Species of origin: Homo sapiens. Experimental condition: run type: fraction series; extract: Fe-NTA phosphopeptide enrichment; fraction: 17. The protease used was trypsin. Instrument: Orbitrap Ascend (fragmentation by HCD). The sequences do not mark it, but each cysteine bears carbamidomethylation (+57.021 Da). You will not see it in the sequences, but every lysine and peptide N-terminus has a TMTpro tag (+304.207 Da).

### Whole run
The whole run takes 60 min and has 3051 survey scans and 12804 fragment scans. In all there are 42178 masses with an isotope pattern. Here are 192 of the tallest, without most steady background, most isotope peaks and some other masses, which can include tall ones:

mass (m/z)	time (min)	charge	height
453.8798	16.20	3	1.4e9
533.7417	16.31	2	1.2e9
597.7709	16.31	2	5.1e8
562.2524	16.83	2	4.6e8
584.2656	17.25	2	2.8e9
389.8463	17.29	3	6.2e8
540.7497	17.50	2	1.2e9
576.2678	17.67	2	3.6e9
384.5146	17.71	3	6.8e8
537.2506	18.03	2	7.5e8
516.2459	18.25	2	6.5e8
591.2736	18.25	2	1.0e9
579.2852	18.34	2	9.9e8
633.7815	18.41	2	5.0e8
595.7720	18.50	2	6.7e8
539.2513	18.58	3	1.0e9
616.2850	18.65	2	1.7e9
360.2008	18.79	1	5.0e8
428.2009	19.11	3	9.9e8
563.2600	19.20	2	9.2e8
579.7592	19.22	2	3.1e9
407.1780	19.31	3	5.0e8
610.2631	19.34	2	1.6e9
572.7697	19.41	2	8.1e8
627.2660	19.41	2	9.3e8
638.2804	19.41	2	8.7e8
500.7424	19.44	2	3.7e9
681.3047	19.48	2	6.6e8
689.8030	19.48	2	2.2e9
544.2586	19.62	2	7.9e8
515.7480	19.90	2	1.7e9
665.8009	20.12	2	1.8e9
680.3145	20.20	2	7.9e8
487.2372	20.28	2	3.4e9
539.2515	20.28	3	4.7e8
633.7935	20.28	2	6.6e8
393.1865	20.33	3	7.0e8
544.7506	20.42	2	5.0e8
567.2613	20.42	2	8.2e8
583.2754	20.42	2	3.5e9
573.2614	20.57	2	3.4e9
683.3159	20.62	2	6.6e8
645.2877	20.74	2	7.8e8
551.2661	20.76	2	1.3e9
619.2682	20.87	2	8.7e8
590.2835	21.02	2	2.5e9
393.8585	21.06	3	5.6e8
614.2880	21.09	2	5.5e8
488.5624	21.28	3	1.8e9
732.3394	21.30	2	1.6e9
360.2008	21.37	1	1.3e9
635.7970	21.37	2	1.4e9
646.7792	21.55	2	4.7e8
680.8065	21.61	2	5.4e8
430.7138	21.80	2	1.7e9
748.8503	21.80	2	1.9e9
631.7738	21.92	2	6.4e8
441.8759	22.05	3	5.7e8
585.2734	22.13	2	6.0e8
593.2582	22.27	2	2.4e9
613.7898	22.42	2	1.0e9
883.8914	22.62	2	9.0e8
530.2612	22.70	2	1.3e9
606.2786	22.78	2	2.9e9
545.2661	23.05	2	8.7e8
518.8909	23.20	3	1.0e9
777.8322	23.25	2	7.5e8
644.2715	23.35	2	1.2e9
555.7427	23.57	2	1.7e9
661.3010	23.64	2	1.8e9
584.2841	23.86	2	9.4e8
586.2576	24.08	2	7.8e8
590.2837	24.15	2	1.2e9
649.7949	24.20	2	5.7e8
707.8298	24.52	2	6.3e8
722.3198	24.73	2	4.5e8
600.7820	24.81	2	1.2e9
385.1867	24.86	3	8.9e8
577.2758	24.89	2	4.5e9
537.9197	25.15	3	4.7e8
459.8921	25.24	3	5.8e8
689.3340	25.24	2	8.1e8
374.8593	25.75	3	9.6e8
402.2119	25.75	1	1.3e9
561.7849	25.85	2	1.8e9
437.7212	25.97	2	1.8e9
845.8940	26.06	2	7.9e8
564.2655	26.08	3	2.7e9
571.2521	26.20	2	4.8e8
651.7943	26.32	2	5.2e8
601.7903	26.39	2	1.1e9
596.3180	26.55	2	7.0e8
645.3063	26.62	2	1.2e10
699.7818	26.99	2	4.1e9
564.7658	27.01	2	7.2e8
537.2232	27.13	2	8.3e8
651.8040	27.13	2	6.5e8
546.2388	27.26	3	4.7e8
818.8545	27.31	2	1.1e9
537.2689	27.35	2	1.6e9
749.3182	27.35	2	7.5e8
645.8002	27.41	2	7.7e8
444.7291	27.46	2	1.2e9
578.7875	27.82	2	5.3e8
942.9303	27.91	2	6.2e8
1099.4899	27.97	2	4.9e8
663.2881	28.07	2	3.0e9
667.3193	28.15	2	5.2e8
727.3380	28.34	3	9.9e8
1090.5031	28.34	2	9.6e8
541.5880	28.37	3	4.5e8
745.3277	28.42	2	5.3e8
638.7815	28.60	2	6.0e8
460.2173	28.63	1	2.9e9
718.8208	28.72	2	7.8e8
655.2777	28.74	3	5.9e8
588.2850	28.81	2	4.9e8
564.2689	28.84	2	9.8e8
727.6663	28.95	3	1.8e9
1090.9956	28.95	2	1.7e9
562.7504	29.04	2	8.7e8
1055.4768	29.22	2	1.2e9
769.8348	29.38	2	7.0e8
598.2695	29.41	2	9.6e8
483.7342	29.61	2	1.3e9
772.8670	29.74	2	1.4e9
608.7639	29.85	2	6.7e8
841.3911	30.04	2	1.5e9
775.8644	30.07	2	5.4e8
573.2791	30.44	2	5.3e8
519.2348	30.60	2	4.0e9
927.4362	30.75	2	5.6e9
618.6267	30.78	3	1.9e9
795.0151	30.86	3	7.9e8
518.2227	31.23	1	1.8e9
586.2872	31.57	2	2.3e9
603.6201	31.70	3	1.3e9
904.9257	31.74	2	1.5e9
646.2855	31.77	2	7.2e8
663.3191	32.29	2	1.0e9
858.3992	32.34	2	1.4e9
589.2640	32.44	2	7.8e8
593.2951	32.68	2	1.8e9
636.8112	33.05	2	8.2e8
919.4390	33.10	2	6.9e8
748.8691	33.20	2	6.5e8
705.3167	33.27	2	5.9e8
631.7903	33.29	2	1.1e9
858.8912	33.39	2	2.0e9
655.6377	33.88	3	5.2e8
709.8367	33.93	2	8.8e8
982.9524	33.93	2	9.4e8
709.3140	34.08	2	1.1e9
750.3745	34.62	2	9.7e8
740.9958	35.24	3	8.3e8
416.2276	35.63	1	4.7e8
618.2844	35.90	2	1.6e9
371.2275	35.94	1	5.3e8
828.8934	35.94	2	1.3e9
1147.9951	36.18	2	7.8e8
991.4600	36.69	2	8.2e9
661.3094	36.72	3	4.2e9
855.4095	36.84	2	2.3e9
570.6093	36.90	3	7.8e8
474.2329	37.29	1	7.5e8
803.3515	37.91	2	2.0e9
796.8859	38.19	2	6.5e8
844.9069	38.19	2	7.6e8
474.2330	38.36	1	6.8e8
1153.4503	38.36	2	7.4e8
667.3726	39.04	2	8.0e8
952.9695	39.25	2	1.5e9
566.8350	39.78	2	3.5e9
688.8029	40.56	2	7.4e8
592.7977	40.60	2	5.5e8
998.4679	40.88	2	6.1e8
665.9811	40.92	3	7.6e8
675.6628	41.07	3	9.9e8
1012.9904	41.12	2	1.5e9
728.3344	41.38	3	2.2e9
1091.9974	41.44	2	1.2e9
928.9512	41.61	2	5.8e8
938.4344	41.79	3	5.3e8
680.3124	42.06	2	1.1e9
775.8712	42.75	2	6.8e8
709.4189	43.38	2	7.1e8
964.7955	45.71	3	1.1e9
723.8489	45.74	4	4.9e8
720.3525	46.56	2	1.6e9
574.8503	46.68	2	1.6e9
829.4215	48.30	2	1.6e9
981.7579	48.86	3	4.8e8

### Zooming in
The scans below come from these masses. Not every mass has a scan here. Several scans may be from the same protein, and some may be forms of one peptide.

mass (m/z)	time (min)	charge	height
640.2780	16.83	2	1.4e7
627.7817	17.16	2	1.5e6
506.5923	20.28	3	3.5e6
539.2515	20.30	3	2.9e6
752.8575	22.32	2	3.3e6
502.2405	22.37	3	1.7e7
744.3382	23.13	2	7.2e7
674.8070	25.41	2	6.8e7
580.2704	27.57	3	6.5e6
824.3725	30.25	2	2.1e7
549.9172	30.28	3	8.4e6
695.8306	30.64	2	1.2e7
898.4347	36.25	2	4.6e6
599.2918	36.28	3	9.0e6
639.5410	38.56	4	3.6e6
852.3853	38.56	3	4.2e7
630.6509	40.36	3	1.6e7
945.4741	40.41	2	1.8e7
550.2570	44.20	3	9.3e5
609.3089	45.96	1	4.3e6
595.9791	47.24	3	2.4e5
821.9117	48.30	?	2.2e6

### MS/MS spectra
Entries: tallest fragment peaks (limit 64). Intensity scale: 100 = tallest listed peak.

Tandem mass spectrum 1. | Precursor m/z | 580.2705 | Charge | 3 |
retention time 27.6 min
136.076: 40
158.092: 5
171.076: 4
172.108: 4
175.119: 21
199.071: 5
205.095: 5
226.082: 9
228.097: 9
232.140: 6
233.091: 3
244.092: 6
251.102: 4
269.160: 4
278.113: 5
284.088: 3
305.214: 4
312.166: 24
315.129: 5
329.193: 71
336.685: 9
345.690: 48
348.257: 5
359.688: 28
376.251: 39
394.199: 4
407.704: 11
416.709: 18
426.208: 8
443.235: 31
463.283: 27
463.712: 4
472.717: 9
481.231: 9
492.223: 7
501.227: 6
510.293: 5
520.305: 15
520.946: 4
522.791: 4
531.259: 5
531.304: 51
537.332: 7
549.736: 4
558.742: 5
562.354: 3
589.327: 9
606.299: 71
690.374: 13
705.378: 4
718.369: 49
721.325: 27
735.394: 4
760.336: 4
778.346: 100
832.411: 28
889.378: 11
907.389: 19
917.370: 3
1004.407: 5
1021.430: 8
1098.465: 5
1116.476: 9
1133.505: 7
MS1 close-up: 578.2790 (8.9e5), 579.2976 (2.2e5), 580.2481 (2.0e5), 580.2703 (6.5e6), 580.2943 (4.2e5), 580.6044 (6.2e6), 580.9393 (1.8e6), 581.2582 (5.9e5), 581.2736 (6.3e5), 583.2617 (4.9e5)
Ions assigned:
136.076: Imm-Y
158.092: y1-NH3
171.076: int(S(-18.01)E-CO)
175.119: y1
199.071: int(S(-18.01)E)
226.082: int(EN-H2O)
232.140: y2
244.092: int(EN)
278.113: int(YN)
305.214: cleaved tag
312.166: y3-NH3
329.193: y3
348.257: a1
376.251: b1
426.208: y4-NH3
443.235: y4
463.283: b2
520.305: b3
589.327: b4
606.299: y5
690.374: a5
718.369: b5
721.325: y6
760.336: y7-H2O
778.346: y7
832.411: b6
889.378: y8-H2O
907.389: y8
1004.407: y9-NH3
1021.430: y9
1116.476: b9-NH3
1133.505: b9
What it could be: {"ASGS(-18.01)ENEGDYNPGR": "85%"}
From: DNA topoisomerase 2-beta (TOP2B, Q02880)

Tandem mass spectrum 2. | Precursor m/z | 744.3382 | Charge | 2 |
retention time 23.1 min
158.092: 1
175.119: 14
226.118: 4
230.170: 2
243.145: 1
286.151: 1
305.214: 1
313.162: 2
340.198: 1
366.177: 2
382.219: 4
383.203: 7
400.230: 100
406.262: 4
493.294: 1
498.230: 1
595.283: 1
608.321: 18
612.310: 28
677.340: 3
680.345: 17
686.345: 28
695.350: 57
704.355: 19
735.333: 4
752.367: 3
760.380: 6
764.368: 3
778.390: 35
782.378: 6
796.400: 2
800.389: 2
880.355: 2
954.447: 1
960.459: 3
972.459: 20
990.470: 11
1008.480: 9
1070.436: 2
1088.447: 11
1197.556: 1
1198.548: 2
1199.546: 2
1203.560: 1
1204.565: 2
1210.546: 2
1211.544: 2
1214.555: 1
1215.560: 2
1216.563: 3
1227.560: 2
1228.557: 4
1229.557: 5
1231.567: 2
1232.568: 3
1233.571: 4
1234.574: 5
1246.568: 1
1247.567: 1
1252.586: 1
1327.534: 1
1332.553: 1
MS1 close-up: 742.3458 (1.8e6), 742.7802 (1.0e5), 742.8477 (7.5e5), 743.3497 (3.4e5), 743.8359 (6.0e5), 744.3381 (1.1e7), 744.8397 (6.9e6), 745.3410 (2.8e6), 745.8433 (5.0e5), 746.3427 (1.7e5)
Ions assigned:
158.092: y1-NH3
175.119: y1
226.118: int(PQ)
286.151: y2-NH3
305.214: cleaved tag
382.219: y3-H2O
383.203: y3-NH3
400.230: y3
406.262: b1
493.294: b2
498.230: y4-NH3
595.283: y5-NH3
608.321: b3
612.310: y5
677.340: b4-H2O
695.350: b4
735.333: p-H2O++
778.390: b5-H3PO4
782.378: y7-H3PO4
880.355: y7
990.470: b7-H3PO4
1070.436: b7-H2O
1088.447: b7
What it could be: {"TSDST(+79.97)PDPQR": "80%", "TSDS(+79.97)TPDPQR": "20%"}
From: Nuclear pore complex protein Nup98-Nup96 (NUP98, P52948)

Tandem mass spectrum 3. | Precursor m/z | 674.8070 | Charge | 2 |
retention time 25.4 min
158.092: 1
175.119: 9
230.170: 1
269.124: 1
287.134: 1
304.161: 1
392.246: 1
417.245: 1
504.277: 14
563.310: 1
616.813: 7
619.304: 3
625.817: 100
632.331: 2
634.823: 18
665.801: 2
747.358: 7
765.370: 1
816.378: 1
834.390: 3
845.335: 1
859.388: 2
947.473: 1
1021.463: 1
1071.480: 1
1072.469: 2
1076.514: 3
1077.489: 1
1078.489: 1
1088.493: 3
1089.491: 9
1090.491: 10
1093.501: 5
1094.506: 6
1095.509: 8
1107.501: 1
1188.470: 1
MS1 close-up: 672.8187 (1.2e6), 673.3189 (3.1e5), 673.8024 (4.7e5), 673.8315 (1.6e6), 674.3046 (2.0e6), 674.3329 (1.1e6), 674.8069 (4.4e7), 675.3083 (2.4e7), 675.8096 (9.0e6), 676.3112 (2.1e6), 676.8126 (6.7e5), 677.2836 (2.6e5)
Ions assigned:
158.092: y1-NH3
175.119: y1
287.134: y2-NH3
304.161: y2
392.246: b1
417.245: y3
504.277: y4
563.310: b3
619.304: y5
625.817: p-H3PO4++
632.331: b4-H3PO4
665.801: p-H2O++
747.358: b5-H3PO4
834.390: b6-H3PO4
845.335: b5
859.388: y8-H3PO4
947.473: b7-H3PO4
1076.514: b8-H3PO4
What it could be: {"SGNS(+79.97)DSIER": "99%"}
From: Aprataxin (APTX, Q7Z2E3)

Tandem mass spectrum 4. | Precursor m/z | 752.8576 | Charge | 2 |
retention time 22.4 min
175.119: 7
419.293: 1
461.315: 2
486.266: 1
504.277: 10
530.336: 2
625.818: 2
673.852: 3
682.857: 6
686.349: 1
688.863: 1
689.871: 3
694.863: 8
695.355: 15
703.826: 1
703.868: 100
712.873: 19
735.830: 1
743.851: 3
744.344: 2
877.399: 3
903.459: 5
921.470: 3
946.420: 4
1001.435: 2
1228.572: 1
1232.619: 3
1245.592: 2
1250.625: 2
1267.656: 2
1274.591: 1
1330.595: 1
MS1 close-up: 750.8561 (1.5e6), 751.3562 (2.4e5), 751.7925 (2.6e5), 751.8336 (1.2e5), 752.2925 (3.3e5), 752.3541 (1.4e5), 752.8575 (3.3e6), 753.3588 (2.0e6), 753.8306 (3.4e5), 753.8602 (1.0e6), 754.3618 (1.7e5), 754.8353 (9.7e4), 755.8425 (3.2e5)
Compared with scan 3, the neutral mass is about 156.10 Da heavier. Shared peaks include scan 3's y1 and y4. Moved by the same mass: scan 3's b5 to 1001.435 (b6 here).
Ions assigned:
175.119: y1
461.315: b1
486.266: y4-H2O
504.277: y4
530.336: b2-H3PO4
703.868: p-H3PO4++
743.851: p-H2O++
744.344: p-NH3++
877.399: y8
903.459: b6-H3PO4
946.420: y9-H3PO4
1001.435: b6
1232.619: b9-H3PO4
1330.595: b9
What it could be: {"RS(+79.97)GNSDSIER": "85%"}
From: Aprataxin (APTX, Q7Z2E3)

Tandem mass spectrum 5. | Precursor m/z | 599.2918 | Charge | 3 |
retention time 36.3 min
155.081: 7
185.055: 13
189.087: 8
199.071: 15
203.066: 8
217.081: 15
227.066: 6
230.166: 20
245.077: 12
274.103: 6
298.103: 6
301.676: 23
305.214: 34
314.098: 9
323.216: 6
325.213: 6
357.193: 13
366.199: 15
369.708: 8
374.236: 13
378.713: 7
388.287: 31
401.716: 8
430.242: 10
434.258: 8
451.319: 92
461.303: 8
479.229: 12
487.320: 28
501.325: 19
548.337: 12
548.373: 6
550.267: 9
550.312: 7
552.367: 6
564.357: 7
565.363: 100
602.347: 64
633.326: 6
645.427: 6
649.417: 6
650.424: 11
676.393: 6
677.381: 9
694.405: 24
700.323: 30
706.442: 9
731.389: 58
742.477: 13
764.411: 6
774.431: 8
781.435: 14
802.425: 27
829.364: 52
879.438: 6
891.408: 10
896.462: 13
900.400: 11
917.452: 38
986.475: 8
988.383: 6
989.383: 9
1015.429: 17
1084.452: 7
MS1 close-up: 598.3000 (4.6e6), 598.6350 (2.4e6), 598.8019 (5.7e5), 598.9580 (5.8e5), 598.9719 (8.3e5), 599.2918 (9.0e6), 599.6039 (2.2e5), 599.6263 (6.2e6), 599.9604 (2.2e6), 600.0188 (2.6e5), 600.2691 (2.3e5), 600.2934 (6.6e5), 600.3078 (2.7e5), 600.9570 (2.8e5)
Ions assigned:
185.055: int(DS-H2O)
189.087: int(SE-CO)
199.071: int(SE-H2O)
203.066: int(DS)
217.081: int(SE)
227.066: int(DE-H2O)
245.077: int(DE)
274.103: int(ADS)
305.214: cleaved tag
451.319: y1
487.320: b2-H3PO4
548.337: y2-NH3
565.363: y2
602.347: b3-H3PO4
676.393: y3-H2O
677.381: y3-NH3
694.405: y3
700.323: b3
731.389: b4-H3PO4
764.411: y4-NH3
781.435: y4
802.425: b5-H3PO4
829.364: b4
879.438: y5-NH3
896.462: y5
900.400: b5
917.452: b6-H3PO4
1015.429: b6
1084.452: b7-H2O
What it could be: {"S(+79.97)LDEADSENK": "99%"}
From: FYVE, RhoGEF and PH domain-containing protein 6 (FGD6, Q6ZV73)

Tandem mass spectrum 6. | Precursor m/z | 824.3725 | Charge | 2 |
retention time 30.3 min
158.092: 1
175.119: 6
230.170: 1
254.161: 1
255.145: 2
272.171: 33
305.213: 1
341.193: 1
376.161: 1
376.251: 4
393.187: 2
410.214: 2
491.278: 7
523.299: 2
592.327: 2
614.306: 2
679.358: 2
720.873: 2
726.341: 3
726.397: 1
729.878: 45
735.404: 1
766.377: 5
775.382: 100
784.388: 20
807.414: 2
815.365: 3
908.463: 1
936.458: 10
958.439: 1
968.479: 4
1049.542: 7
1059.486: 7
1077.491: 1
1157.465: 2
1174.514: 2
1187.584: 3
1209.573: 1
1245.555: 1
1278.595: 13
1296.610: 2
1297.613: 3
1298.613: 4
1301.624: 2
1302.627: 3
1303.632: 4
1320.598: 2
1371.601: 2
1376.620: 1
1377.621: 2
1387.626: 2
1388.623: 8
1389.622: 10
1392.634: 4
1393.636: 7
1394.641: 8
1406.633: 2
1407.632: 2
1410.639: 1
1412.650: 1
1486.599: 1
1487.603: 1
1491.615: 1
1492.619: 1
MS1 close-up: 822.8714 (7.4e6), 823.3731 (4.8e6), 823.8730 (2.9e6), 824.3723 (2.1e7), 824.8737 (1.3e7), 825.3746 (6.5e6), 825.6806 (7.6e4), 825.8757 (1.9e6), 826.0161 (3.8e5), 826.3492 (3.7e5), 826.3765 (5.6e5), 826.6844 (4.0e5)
Ions assigned:
158.092: y1-NH3
175.119: y1
254.161: y2-H2O
255.145: y2-NH3
272.171: y2
305.213: cleaved tag
341.193: y3-H3PO4
376.251: b1
491.278: b2
592.327: b3
614.306: y5-H3PO4
679.358: b4
775.382: p-H3PO4++
807.414: b5
815.365: p-H2O++
908.463: a6
936.458: b6
958.439: y8-H3PO4
1049.542: b7
1059.486: y9-H3PO4
1157.465: y9
1174.514: y10-H3PO4
1209.573: b8
1278.595: b9-H3PO4
What it could be: {"ADTSQEICS(+79.97)PR": "99%"}
From: Nuclear pore complex protein Nup98-Nup96 (NUP98, P52948)

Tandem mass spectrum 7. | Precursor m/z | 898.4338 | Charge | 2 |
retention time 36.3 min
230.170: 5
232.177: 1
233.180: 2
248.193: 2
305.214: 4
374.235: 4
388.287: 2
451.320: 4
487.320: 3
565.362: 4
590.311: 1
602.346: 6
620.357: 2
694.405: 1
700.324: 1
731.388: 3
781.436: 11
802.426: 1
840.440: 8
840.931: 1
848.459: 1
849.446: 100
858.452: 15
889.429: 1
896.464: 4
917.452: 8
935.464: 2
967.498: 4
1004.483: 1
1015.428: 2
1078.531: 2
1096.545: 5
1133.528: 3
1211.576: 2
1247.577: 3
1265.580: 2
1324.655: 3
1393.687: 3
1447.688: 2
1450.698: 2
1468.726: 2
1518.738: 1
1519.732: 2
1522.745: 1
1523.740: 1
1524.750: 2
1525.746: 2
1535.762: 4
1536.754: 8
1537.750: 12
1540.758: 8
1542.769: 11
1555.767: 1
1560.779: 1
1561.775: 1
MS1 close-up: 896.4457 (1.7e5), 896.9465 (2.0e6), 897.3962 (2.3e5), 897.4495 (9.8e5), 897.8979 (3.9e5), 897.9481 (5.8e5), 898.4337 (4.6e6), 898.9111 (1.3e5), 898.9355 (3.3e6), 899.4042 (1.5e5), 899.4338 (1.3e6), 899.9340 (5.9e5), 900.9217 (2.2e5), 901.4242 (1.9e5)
The same neutral mass as scan 5, at another charge and at about the same time. Shared peaks include that scan's b3, b6, y1, y2, y3, y4 and y5.
Ions assigned:
305.214: cleaved tag
451.320: y1
487.320: b2-H3PO4
565.362: y2
602.346: b3-H3PO4
694.405: y3
700.324: b3
731.388: b4-H3PO4
781.436: y4
802.426: b5-H3PO4
849.446: p-H3PO4++
889.429: p-H2O++
896.464: y5
917.452: b6-H3PO4
967.498: y6
1004.483: b7-H3PO4
1015.428: b6
1078.531: y7-H2O
1096.545: y7
1133.528: b8-H3PO4
1211.576: y8
1247.577: b9-H3PO4
1324.655: y9
What it could be: {"S(+79.97)LDEADSENK": "99%"}
From: FYVE, RhoGEF and PH domain-containing protein 6 (FGD6, Q6ZV73)

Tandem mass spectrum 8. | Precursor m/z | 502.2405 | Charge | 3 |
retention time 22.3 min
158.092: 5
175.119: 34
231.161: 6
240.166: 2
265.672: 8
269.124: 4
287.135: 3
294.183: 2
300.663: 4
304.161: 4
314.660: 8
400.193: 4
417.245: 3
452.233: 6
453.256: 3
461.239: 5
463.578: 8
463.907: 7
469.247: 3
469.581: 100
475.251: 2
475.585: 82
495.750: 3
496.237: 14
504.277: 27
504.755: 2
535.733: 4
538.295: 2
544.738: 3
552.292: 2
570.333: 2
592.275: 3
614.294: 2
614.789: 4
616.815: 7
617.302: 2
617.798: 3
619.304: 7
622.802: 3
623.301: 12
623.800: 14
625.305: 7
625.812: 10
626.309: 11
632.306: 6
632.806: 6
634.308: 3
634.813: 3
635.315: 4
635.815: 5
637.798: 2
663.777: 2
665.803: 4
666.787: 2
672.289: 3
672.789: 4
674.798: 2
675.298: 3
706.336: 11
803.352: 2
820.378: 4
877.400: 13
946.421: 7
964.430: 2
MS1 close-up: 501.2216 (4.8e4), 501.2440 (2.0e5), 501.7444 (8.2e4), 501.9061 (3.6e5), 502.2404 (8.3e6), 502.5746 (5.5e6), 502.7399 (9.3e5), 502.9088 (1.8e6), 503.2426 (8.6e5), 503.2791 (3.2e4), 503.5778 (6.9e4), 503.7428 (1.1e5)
The same neutral mass as scan 4, in a different charge state and at about the same time. Recurring here: that scan's y1, y4 and y8.
Ions assigned:
158.092: y1-NH3
175.119: y1
231.161: b1++
265.672: b2-H3PO4++
287.135: y2-NH3
294.183: b3-H3PO4++
304.161: y2
314.660: b2++
400.193: b4++
417.245: y3
452.233: b6-H3PO4++
469.581: p-H3PO4+++
495.750: b7-H3PO4++
496.237: p-H2O+++
504.277: y4
535.733: b7-H2O++
544.738: b7++
552.292: b8-H3PO4++
592.275: b8-H2O++
616.815: b9-H3PO4++
619.304: y5
665.803: b9++
706.336: y6
803.352: y7-NH3
820.378: y7
877.400: y8
946.421: y9-H3PO4
What it could be: {"RS(+79.97)GNSDSIER": "99%"}
From: Aprataxin (APTX, Q7Z2E3)

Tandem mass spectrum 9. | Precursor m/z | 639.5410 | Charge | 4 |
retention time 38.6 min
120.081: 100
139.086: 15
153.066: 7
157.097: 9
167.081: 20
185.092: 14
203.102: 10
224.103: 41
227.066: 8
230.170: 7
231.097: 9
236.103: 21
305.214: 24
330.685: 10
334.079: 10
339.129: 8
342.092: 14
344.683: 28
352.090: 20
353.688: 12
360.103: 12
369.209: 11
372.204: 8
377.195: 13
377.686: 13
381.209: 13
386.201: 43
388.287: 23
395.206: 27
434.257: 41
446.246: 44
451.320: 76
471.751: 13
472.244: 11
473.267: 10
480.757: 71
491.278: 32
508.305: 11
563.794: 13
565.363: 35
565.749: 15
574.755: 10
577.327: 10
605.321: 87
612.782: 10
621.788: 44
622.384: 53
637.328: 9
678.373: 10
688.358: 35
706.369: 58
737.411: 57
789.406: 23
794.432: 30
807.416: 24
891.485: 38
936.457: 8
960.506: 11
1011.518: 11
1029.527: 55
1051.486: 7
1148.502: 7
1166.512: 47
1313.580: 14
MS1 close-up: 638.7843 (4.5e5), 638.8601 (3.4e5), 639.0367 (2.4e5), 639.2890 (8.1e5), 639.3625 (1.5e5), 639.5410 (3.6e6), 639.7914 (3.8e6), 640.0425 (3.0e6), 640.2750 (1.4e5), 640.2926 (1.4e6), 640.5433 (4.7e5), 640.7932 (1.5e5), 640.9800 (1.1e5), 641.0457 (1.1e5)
Ions assigned:
120.081: Imm-F
157.097: int(SP-CO)
167.081: int(SP-H2O)
185.092: int(SP)
203.102: int(TT)
231.097: int(TE)
305.214: cleaved tag
334.079: int(PS(+79.97)S-H2O)
342.092: int(EDD-H2O)
352.090: int(PS(+79.97)S)
360.103: int(EDD)
369.209: y4++
434.257: b1
446.246: y6++
451.320: y1
473.267: b2-H2O
480.757: y7-H2O++
491.278: b2
565.363: y2
577.327: a3
605.321: b3
612.782: y9-H2O++
621.788: y9++
622.384: y3
678.373: a4
688.358: b4-H2O
706.369: b4
737.411: y4
789.406: b5-H2O
794.432: y5
807.416: b5
891.485: y6
936.457: b6
960.506: y7-H2O
1051.486: b7
1148.502: b8-H2O
1166.512: b8
1313.580: b9
What it could be: {"EGNTTEDDFPS(+79.97)SPGN(+0.98)GNK": "90%"}
From: Pre-mRNA-splicing regulator WTAP (WTAP, Q15007)

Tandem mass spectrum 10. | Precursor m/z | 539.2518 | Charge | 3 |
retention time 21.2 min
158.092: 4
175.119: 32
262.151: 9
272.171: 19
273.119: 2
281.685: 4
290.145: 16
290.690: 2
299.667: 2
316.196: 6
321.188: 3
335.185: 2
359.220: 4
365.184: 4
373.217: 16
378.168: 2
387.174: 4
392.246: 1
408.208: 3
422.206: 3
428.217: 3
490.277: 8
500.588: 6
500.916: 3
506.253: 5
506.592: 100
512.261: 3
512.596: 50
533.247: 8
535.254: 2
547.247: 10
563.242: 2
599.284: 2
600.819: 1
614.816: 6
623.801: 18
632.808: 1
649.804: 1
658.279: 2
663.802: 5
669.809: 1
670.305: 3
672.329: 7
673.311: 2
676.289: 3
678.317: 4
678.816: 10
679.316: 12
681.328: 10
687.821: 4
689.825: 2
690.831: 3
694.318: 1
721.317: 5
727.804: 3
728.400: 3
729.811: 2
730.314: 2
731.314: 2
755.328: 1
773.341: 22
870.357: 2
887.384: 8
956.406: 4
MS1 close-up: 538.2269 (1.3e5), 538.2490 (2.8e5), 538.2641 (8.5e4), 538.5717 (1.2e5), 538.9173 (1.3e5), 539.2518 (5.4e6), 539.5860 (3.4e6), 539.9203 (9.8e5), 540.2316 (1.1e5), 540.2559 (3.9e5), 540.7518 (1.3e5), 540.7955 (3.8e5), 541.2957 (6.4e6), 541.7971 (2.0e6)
Ions assigned:
158.092: y1-NH3
175.119: y1
273.119: y2-NH3
281.685: b2++
290.145: y2
316.196: b3-H3PO4++
365.184: b3++
373.217: b4-H3PO4++
378.168: y7-H2O++
387.174: y7++
422.206: b4++
506.592: p-H3PO4+++
533.247: p-H2O+++
535.254: b6++
547.247: y5
599.284: b8++
614.816: b9-H3PO4++
658.279: y6-H2O
663.802: b9++
672.329: b10-H3PO4++
676.289: y6
721.317: b10++
755.328: y7-H2O
773.341: y7
870.357: y8-NH3
887.384: y8
956.406: y9-H3PO4
What it could be: {"TRS(+79.97)NPEGAEDR": "95%"}
From: BRISC and BRCA1-A complex member 1 (BABAM1, Q9NWV8)

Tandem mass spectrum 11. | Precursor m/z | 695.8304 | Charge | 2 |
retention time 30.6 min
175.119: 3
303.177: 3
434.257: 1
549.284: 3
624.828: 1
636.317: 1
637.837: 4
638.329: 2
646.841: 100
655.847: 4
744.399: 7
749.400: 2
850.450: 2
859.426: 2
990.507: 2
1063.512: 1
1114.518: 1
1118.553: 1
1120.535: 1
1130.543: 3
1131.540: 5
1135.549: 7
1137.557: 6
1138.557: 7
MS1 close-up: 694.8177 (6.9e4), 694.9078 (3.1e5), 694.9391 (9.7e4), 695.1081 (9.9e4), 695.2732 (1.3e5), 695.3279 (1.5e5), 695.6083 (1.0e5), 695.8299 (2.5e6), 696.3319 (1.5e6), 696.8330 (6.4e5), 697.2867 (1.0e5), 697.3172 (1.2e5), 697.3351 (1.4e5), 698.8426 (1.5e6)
Ions assigned:
175.119: y1
303.177: y2
434.257: b1
549.284: b2
636.317: b3
646.841: p-H3PO4++
744.399: y7-H3PO4
749.400: b4
850.450: b5
859.426: y8-H3PO4
990.507: b7-H3PO4
What it could be: {"EDSLTAS(+79.97)QR": "95%"}
From: Small EDRK-rich factor 1 (SERF1A, O75920)

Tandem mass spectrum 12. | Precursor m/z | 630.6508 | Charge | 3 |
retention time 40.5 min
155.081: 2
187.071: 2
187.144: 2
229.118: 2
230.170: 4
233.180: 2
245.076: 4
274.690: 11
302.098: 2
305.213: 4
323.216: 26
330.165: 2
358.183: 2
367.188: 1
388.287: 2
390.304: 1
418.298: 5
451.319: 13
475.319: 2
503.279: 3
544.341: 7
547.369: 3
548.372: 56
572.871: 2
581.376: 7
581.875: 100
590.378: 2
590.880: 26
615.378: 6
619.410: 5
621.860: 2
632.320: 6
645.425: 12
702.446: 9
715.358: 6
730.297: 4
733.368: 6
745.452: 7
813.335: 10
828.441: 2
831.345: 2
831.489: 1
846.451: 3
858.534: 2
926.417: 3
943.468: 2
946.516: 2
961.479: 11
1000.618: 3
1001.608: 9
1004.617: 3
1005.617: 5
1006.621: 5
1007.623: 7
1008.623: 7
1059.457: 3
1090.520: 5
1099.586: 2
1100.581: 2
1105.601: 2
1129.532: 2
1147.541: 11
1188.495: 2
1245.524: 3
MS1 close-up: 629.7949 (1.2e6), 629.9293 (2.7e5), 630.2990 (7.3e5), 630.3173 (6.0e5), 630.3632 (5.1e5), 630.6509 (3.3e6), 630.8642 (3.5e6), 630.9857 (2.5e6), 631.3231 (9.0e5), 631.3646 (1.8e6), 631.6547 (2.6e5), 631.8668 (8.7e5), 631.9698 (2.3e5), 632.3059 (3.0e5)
Ions assigned:
155.081: int(GP)
187.071: int(EG)
229.118: int(LD)
245.076: int(DE)
274.690: y2++
302.098: int(DEG)
305.213: cleaved tag
323.216: y3++
330.165: int(TLD)
451.319: y1
503.279: b2-H3PO4
548.372: y2
632.320: b3-H3PO4
645.425: y3
702.446: y4
730.297: b3
733.368: b4-H3PO4
813.335: b4-H2O
831.345: b4
831.489: y5
846.451: b5-H3PO4
926.417: b5-H2O
946.516: y6
961.479: b6-H3PO4
1059.457: b6
1090.520: b7-H3PO4
1147.541: b8-H3PO4
1188.495: b7
1245.524: b8
What it could be: {"S(+79.97)EETLDEGPPK": "99%"}
From: Peptidyl-prolyl cis-trans isomerase FKBP3 (FKBP3, Q00688)

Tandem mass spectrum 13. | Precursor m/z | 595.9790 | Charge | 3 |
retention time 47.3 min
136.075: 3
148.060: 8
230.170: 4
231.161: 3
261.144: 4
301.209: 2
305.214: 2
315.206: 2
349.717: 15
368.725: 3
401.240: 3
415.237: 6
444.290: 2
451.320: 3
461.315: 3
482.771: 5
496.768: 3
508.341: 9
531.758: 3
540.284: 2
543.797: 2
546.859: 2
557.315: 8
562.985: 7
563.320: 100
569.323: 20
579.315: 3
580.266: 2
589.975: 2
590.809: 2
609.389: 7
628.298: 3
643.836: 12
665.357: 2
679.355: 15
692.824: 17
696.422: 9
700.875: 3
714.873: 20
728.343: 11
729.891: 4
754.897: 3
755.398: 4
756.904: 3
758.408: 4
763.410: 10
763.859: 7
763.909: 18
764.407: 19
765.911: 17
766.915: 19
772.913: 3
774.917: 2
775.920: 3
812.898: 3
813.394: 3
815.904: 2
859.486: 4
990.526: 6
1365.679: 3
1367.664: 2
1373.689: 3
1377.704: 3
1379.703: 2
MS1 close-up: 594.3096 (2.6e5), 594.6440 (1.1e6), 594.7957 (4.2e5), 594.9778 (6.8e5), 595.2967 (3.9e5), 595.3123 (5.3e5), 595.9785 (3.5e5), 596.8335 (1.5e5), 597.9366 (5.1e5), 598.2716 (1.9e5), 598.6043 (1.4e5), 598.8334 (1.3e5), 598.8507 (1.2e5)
Ions assigned:
136.075: Imm-Y
231.161: b1++
305.214: cleaved tag
315.206: b3++
349.717: b4-H3PO4++
415.237: b5-H3PO4++
451.320: y1
461.315: b1
496.768: b6-H3PO4++
508.341: y2
540.284: b7-H3PO4++
563.320: p-H3PO4+++
580.266: b7-H2O++
589.975: p-H2O+++
590.809: b8-H3PO4++
609.389: y3
696.422: y4
859.486: y5
990.526: y6
What it could be: {"RPAS(+79.97)MYSTGK": "99%"}
From: Tripartite motif-containing protein 2 (TRIM2, Q9C040)

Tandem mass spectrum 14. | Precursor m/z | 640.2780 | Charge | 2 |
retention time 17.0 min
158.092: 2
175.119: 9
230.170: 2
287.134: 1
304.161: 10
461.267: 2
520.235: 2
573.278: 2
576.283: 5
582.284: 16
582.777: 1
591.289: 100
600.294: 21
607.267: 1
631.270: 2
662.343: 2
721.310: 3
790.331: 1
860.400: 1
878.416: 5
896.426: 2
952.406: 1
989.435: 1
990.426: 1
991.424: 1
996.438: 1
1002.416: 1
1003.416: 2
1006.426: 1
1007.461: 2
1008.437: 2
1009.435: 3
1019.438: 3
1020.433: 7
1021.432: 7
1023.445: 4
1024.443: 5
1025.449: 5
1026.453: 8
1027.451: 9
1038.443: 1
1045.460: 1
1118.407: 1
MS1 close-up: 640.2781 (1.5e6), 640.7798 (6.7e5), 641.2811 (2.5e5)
Ions assigned:
158.092: y1-NH3
175.119: y1
287.134: y2-NH3
304.161: y2
461.267: b2-H3PO4
520.235: y4
591.289: p-H3PO4++
607.267: y5
631.270: p-H2O++
662.343: b4-H3PO4
721.310: y6
790.331: y7-H3PO4
878.416: b6-H3PO4
1007.461: b7-H3PO4
What it could be: {"SS(+79.97)NSSEER": "70%", "S(+79.97)SNSSEER": "30%"}
From: Pre-mRNA-splicing regulator WTAP (WTAP, Q15007)

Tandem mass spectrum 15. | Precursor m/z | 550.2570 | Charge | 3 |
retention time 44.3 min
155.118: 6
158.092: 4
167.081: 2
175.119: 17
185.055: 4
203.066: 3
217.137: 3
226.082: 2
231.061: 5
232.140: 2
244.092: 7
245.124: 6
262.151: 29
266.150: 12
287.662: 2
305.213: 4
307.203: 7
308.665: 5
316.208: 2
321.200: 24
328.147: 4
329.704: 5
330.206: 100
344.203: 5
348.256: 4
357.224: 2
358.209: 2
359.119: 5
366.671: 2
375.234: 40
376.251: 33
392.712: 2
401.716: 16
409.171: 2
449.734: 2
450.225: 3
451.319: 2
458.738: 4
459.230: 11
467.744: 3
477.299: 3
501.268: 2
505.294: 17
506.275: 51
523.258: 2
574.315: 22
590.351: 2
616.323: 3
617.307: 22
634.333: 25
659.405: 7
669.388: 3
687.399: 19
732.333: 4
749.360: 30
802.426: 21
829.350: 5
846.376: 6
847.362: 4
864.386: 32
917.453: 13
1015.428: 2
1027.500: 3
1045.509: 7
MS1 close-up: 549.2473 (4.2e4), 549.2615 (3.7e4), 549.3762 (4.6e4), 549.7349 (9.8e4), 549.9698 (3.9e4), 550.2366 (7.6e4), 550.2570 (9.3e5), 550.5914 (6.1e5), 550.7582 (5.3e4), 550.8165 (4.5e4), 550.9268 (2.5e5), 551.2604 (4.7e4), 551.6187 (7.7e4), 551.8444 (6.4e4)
Ions assigned:
158.092: y1-NH3
175.119: y1
203.066: int(DD-CO)
231.061: int(DD)
244.092: int(DQ)
245.124: y2-NH3
262.151: y2
305.213: cleaved tag
308.665: y5-H2O++
348.256: a1
357.224: y3-H2O
358.209: y3-NH3
359.119: int(DDQ)
366.671: y6-NH3++
375.234: y3
376.251: b1
477.299: a2
505.294: b2
506.275: y4
574.315: b3-H3PO4
616.323: y5-H2O
617.307: y5-NH3
634.333: y5
687.399: b4-H3PO4
732.333: y6-NH3
749.360: y6
802.426: b5-H3PO4
846.376: y7-H2O
847.362: y7-NH3
864.386: y7
917.453: b6-H3PO4
1015.428: b6
1045.509: b7-H3PO4
What it could be: {"AES(+79.97)LDDQMLSR": "99%"}
From: FYVE, RhoGEF and PH domain-containing protein 6 (FGD6, Q6ZV73)

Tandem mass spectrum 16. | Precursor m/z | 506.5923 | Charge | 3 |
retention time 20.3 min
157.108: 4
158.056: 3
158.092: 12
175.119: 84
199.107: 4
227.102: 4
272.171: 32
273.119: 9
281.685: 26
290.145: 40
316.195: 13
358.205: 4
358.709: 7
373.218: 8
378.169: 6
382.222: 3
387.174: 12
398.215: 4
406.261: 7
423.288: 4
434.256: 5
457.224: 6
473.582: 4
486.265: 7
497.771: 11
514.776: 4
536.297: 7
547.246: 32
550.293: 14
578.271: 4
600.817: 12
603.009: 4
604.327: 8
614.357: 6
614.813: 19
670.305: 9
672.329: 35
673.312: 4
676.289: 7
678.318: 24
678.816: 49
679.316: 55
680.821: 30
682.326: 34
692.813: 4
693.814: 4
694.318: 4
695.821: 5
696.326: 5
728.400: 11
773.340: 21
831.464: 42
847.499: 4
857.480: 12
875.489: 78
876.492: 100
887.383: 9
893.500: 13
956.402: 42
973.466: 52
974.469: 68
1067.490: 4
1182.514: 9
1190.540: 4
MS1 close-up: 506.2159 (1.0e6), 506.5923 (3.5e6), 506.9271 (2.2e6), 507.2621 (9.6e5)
Relative to scan 10, this peptide measures about 97.98 Da lighter. Recurring here: that scan's b2++, y1, y2, y5, y6, y7, y7++ and y8. Moved by the same mass, divided by the ion's charge: that scan's b3++ to 316.195, b4++ to 373.218, b6++ to 486.265, b8++ to 550.293, b9++ to 614.813.
Ions assigned:
157.108: y1-H2O
158.092: y1-NH3
175.119: y1
273.119: y2-NH3
281.685: b2++
290.145: y2
316.195: b3++
373.218: b4++
378.169: y7-H2O++
387.174: y7++
406.261: b1
486.265: b6++
514.776: b7++
547.246: y5
550.293: b8++
614.357: b3-NH3
614.813: b9++
672.329: b10++
676.289: y6
728.400: b4-NH3
773.340: y7
887.383: y8
956.402: y9
What it could be: {"TRS(-18.01)NPEGAEDR": "90%"}
From: BRISC and BRCA1-A complex member 1 (BABAM1, Q9NWV8)

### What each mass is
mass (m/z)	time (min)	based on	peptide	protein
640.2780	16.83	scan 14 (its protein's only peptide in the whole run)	SS(+79.97)NSSEER (site uncertain)	WTAP (rests on one peptide)
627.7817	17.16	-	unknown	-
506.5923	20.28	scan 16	TRS(-18.01)NPEGAEDR	BABAM1
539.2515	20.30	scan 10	TRS(+79.97)NPEGAEDR	BABAM1
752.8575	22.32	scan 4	RS(+79.97)GNSDSIER	APTX
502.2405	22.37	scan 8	RS(+79.97)GNSDSIER	APTX
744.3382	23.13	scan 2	TSDST(+79.97)PDPQR (site uncertain)	NUP98
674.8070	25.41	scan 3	SGNS(+79.97)DSIER	APTX
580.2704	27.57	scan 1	ASGS(-18.01)ENEGDYNPGR	TOP2B
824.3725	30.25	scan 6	ADTSQEICS(+79.97)PR	NUP98
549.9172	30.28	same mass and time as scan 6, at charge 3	ADTSQEICS(+79.97)PR	NUP98
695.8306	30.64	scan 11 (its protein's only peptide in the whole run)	EDSLTAS(+79.97)QR	SERF1A (rests on one peptide)
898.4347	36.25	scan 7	S(+79.97)LDEADSENK	FGD6
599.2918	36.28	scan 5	S(+79.97)LDEADSENK	FGD6
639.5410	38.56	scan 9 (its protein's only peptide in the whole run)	EGNTTEDDFPS(+79.97)SPGN(+0.98)GNK	WTAP (rests on one peptide)
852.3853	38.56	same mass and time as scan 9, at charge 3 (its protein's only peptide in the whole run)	EGNTTEDDFPS(+79.97)SPGN(+0.98)GNK	WTAP (rests on one peptide)
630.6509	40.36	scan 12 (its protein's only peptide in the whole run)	S(+79.97)EETLDEGPPK	FKBP3 (rests on one peptide)
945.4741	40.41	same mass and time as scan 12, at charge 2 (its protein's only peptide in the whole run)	S(+79.97)EETLDEGPPK	FKBP3 (rests on one peptide)
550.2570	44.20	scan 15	AES(+79.97)LDDQMLSR	FGD6
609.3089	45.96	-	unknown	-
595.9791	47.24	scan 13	RPAS(+79.97)MYSTGK	TRIM2
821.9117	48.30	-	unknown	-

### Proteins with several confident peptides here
- Scans 2 and 6: 2 peptides of Nuclear pore complex protein Nup98-Nup96 (NUP98, P52948). These scans cover residues 1020-1030 and 1768-1777 of its 1817 residues.
- Scans 3, 4 and 8: 2 peptides of Aprataxin (APTX, Q7Z2E3). These scans cover residues 131-140 of its 356 residues.
- Scans 5, 7 and 15: 2 peptides of FYVE, RhoGEF and PH domain-containing protein 6 (FGD6, Q6ZV73). These scans cover residues 719-729 and 1197-1206 of its 1430 residues.
- Scans 9 and 14: 2 peptides of Pre-mRNA-splicing regulator WTAP (WTAP, Q15007). These scans cover residues 295-320 of its 396 residues.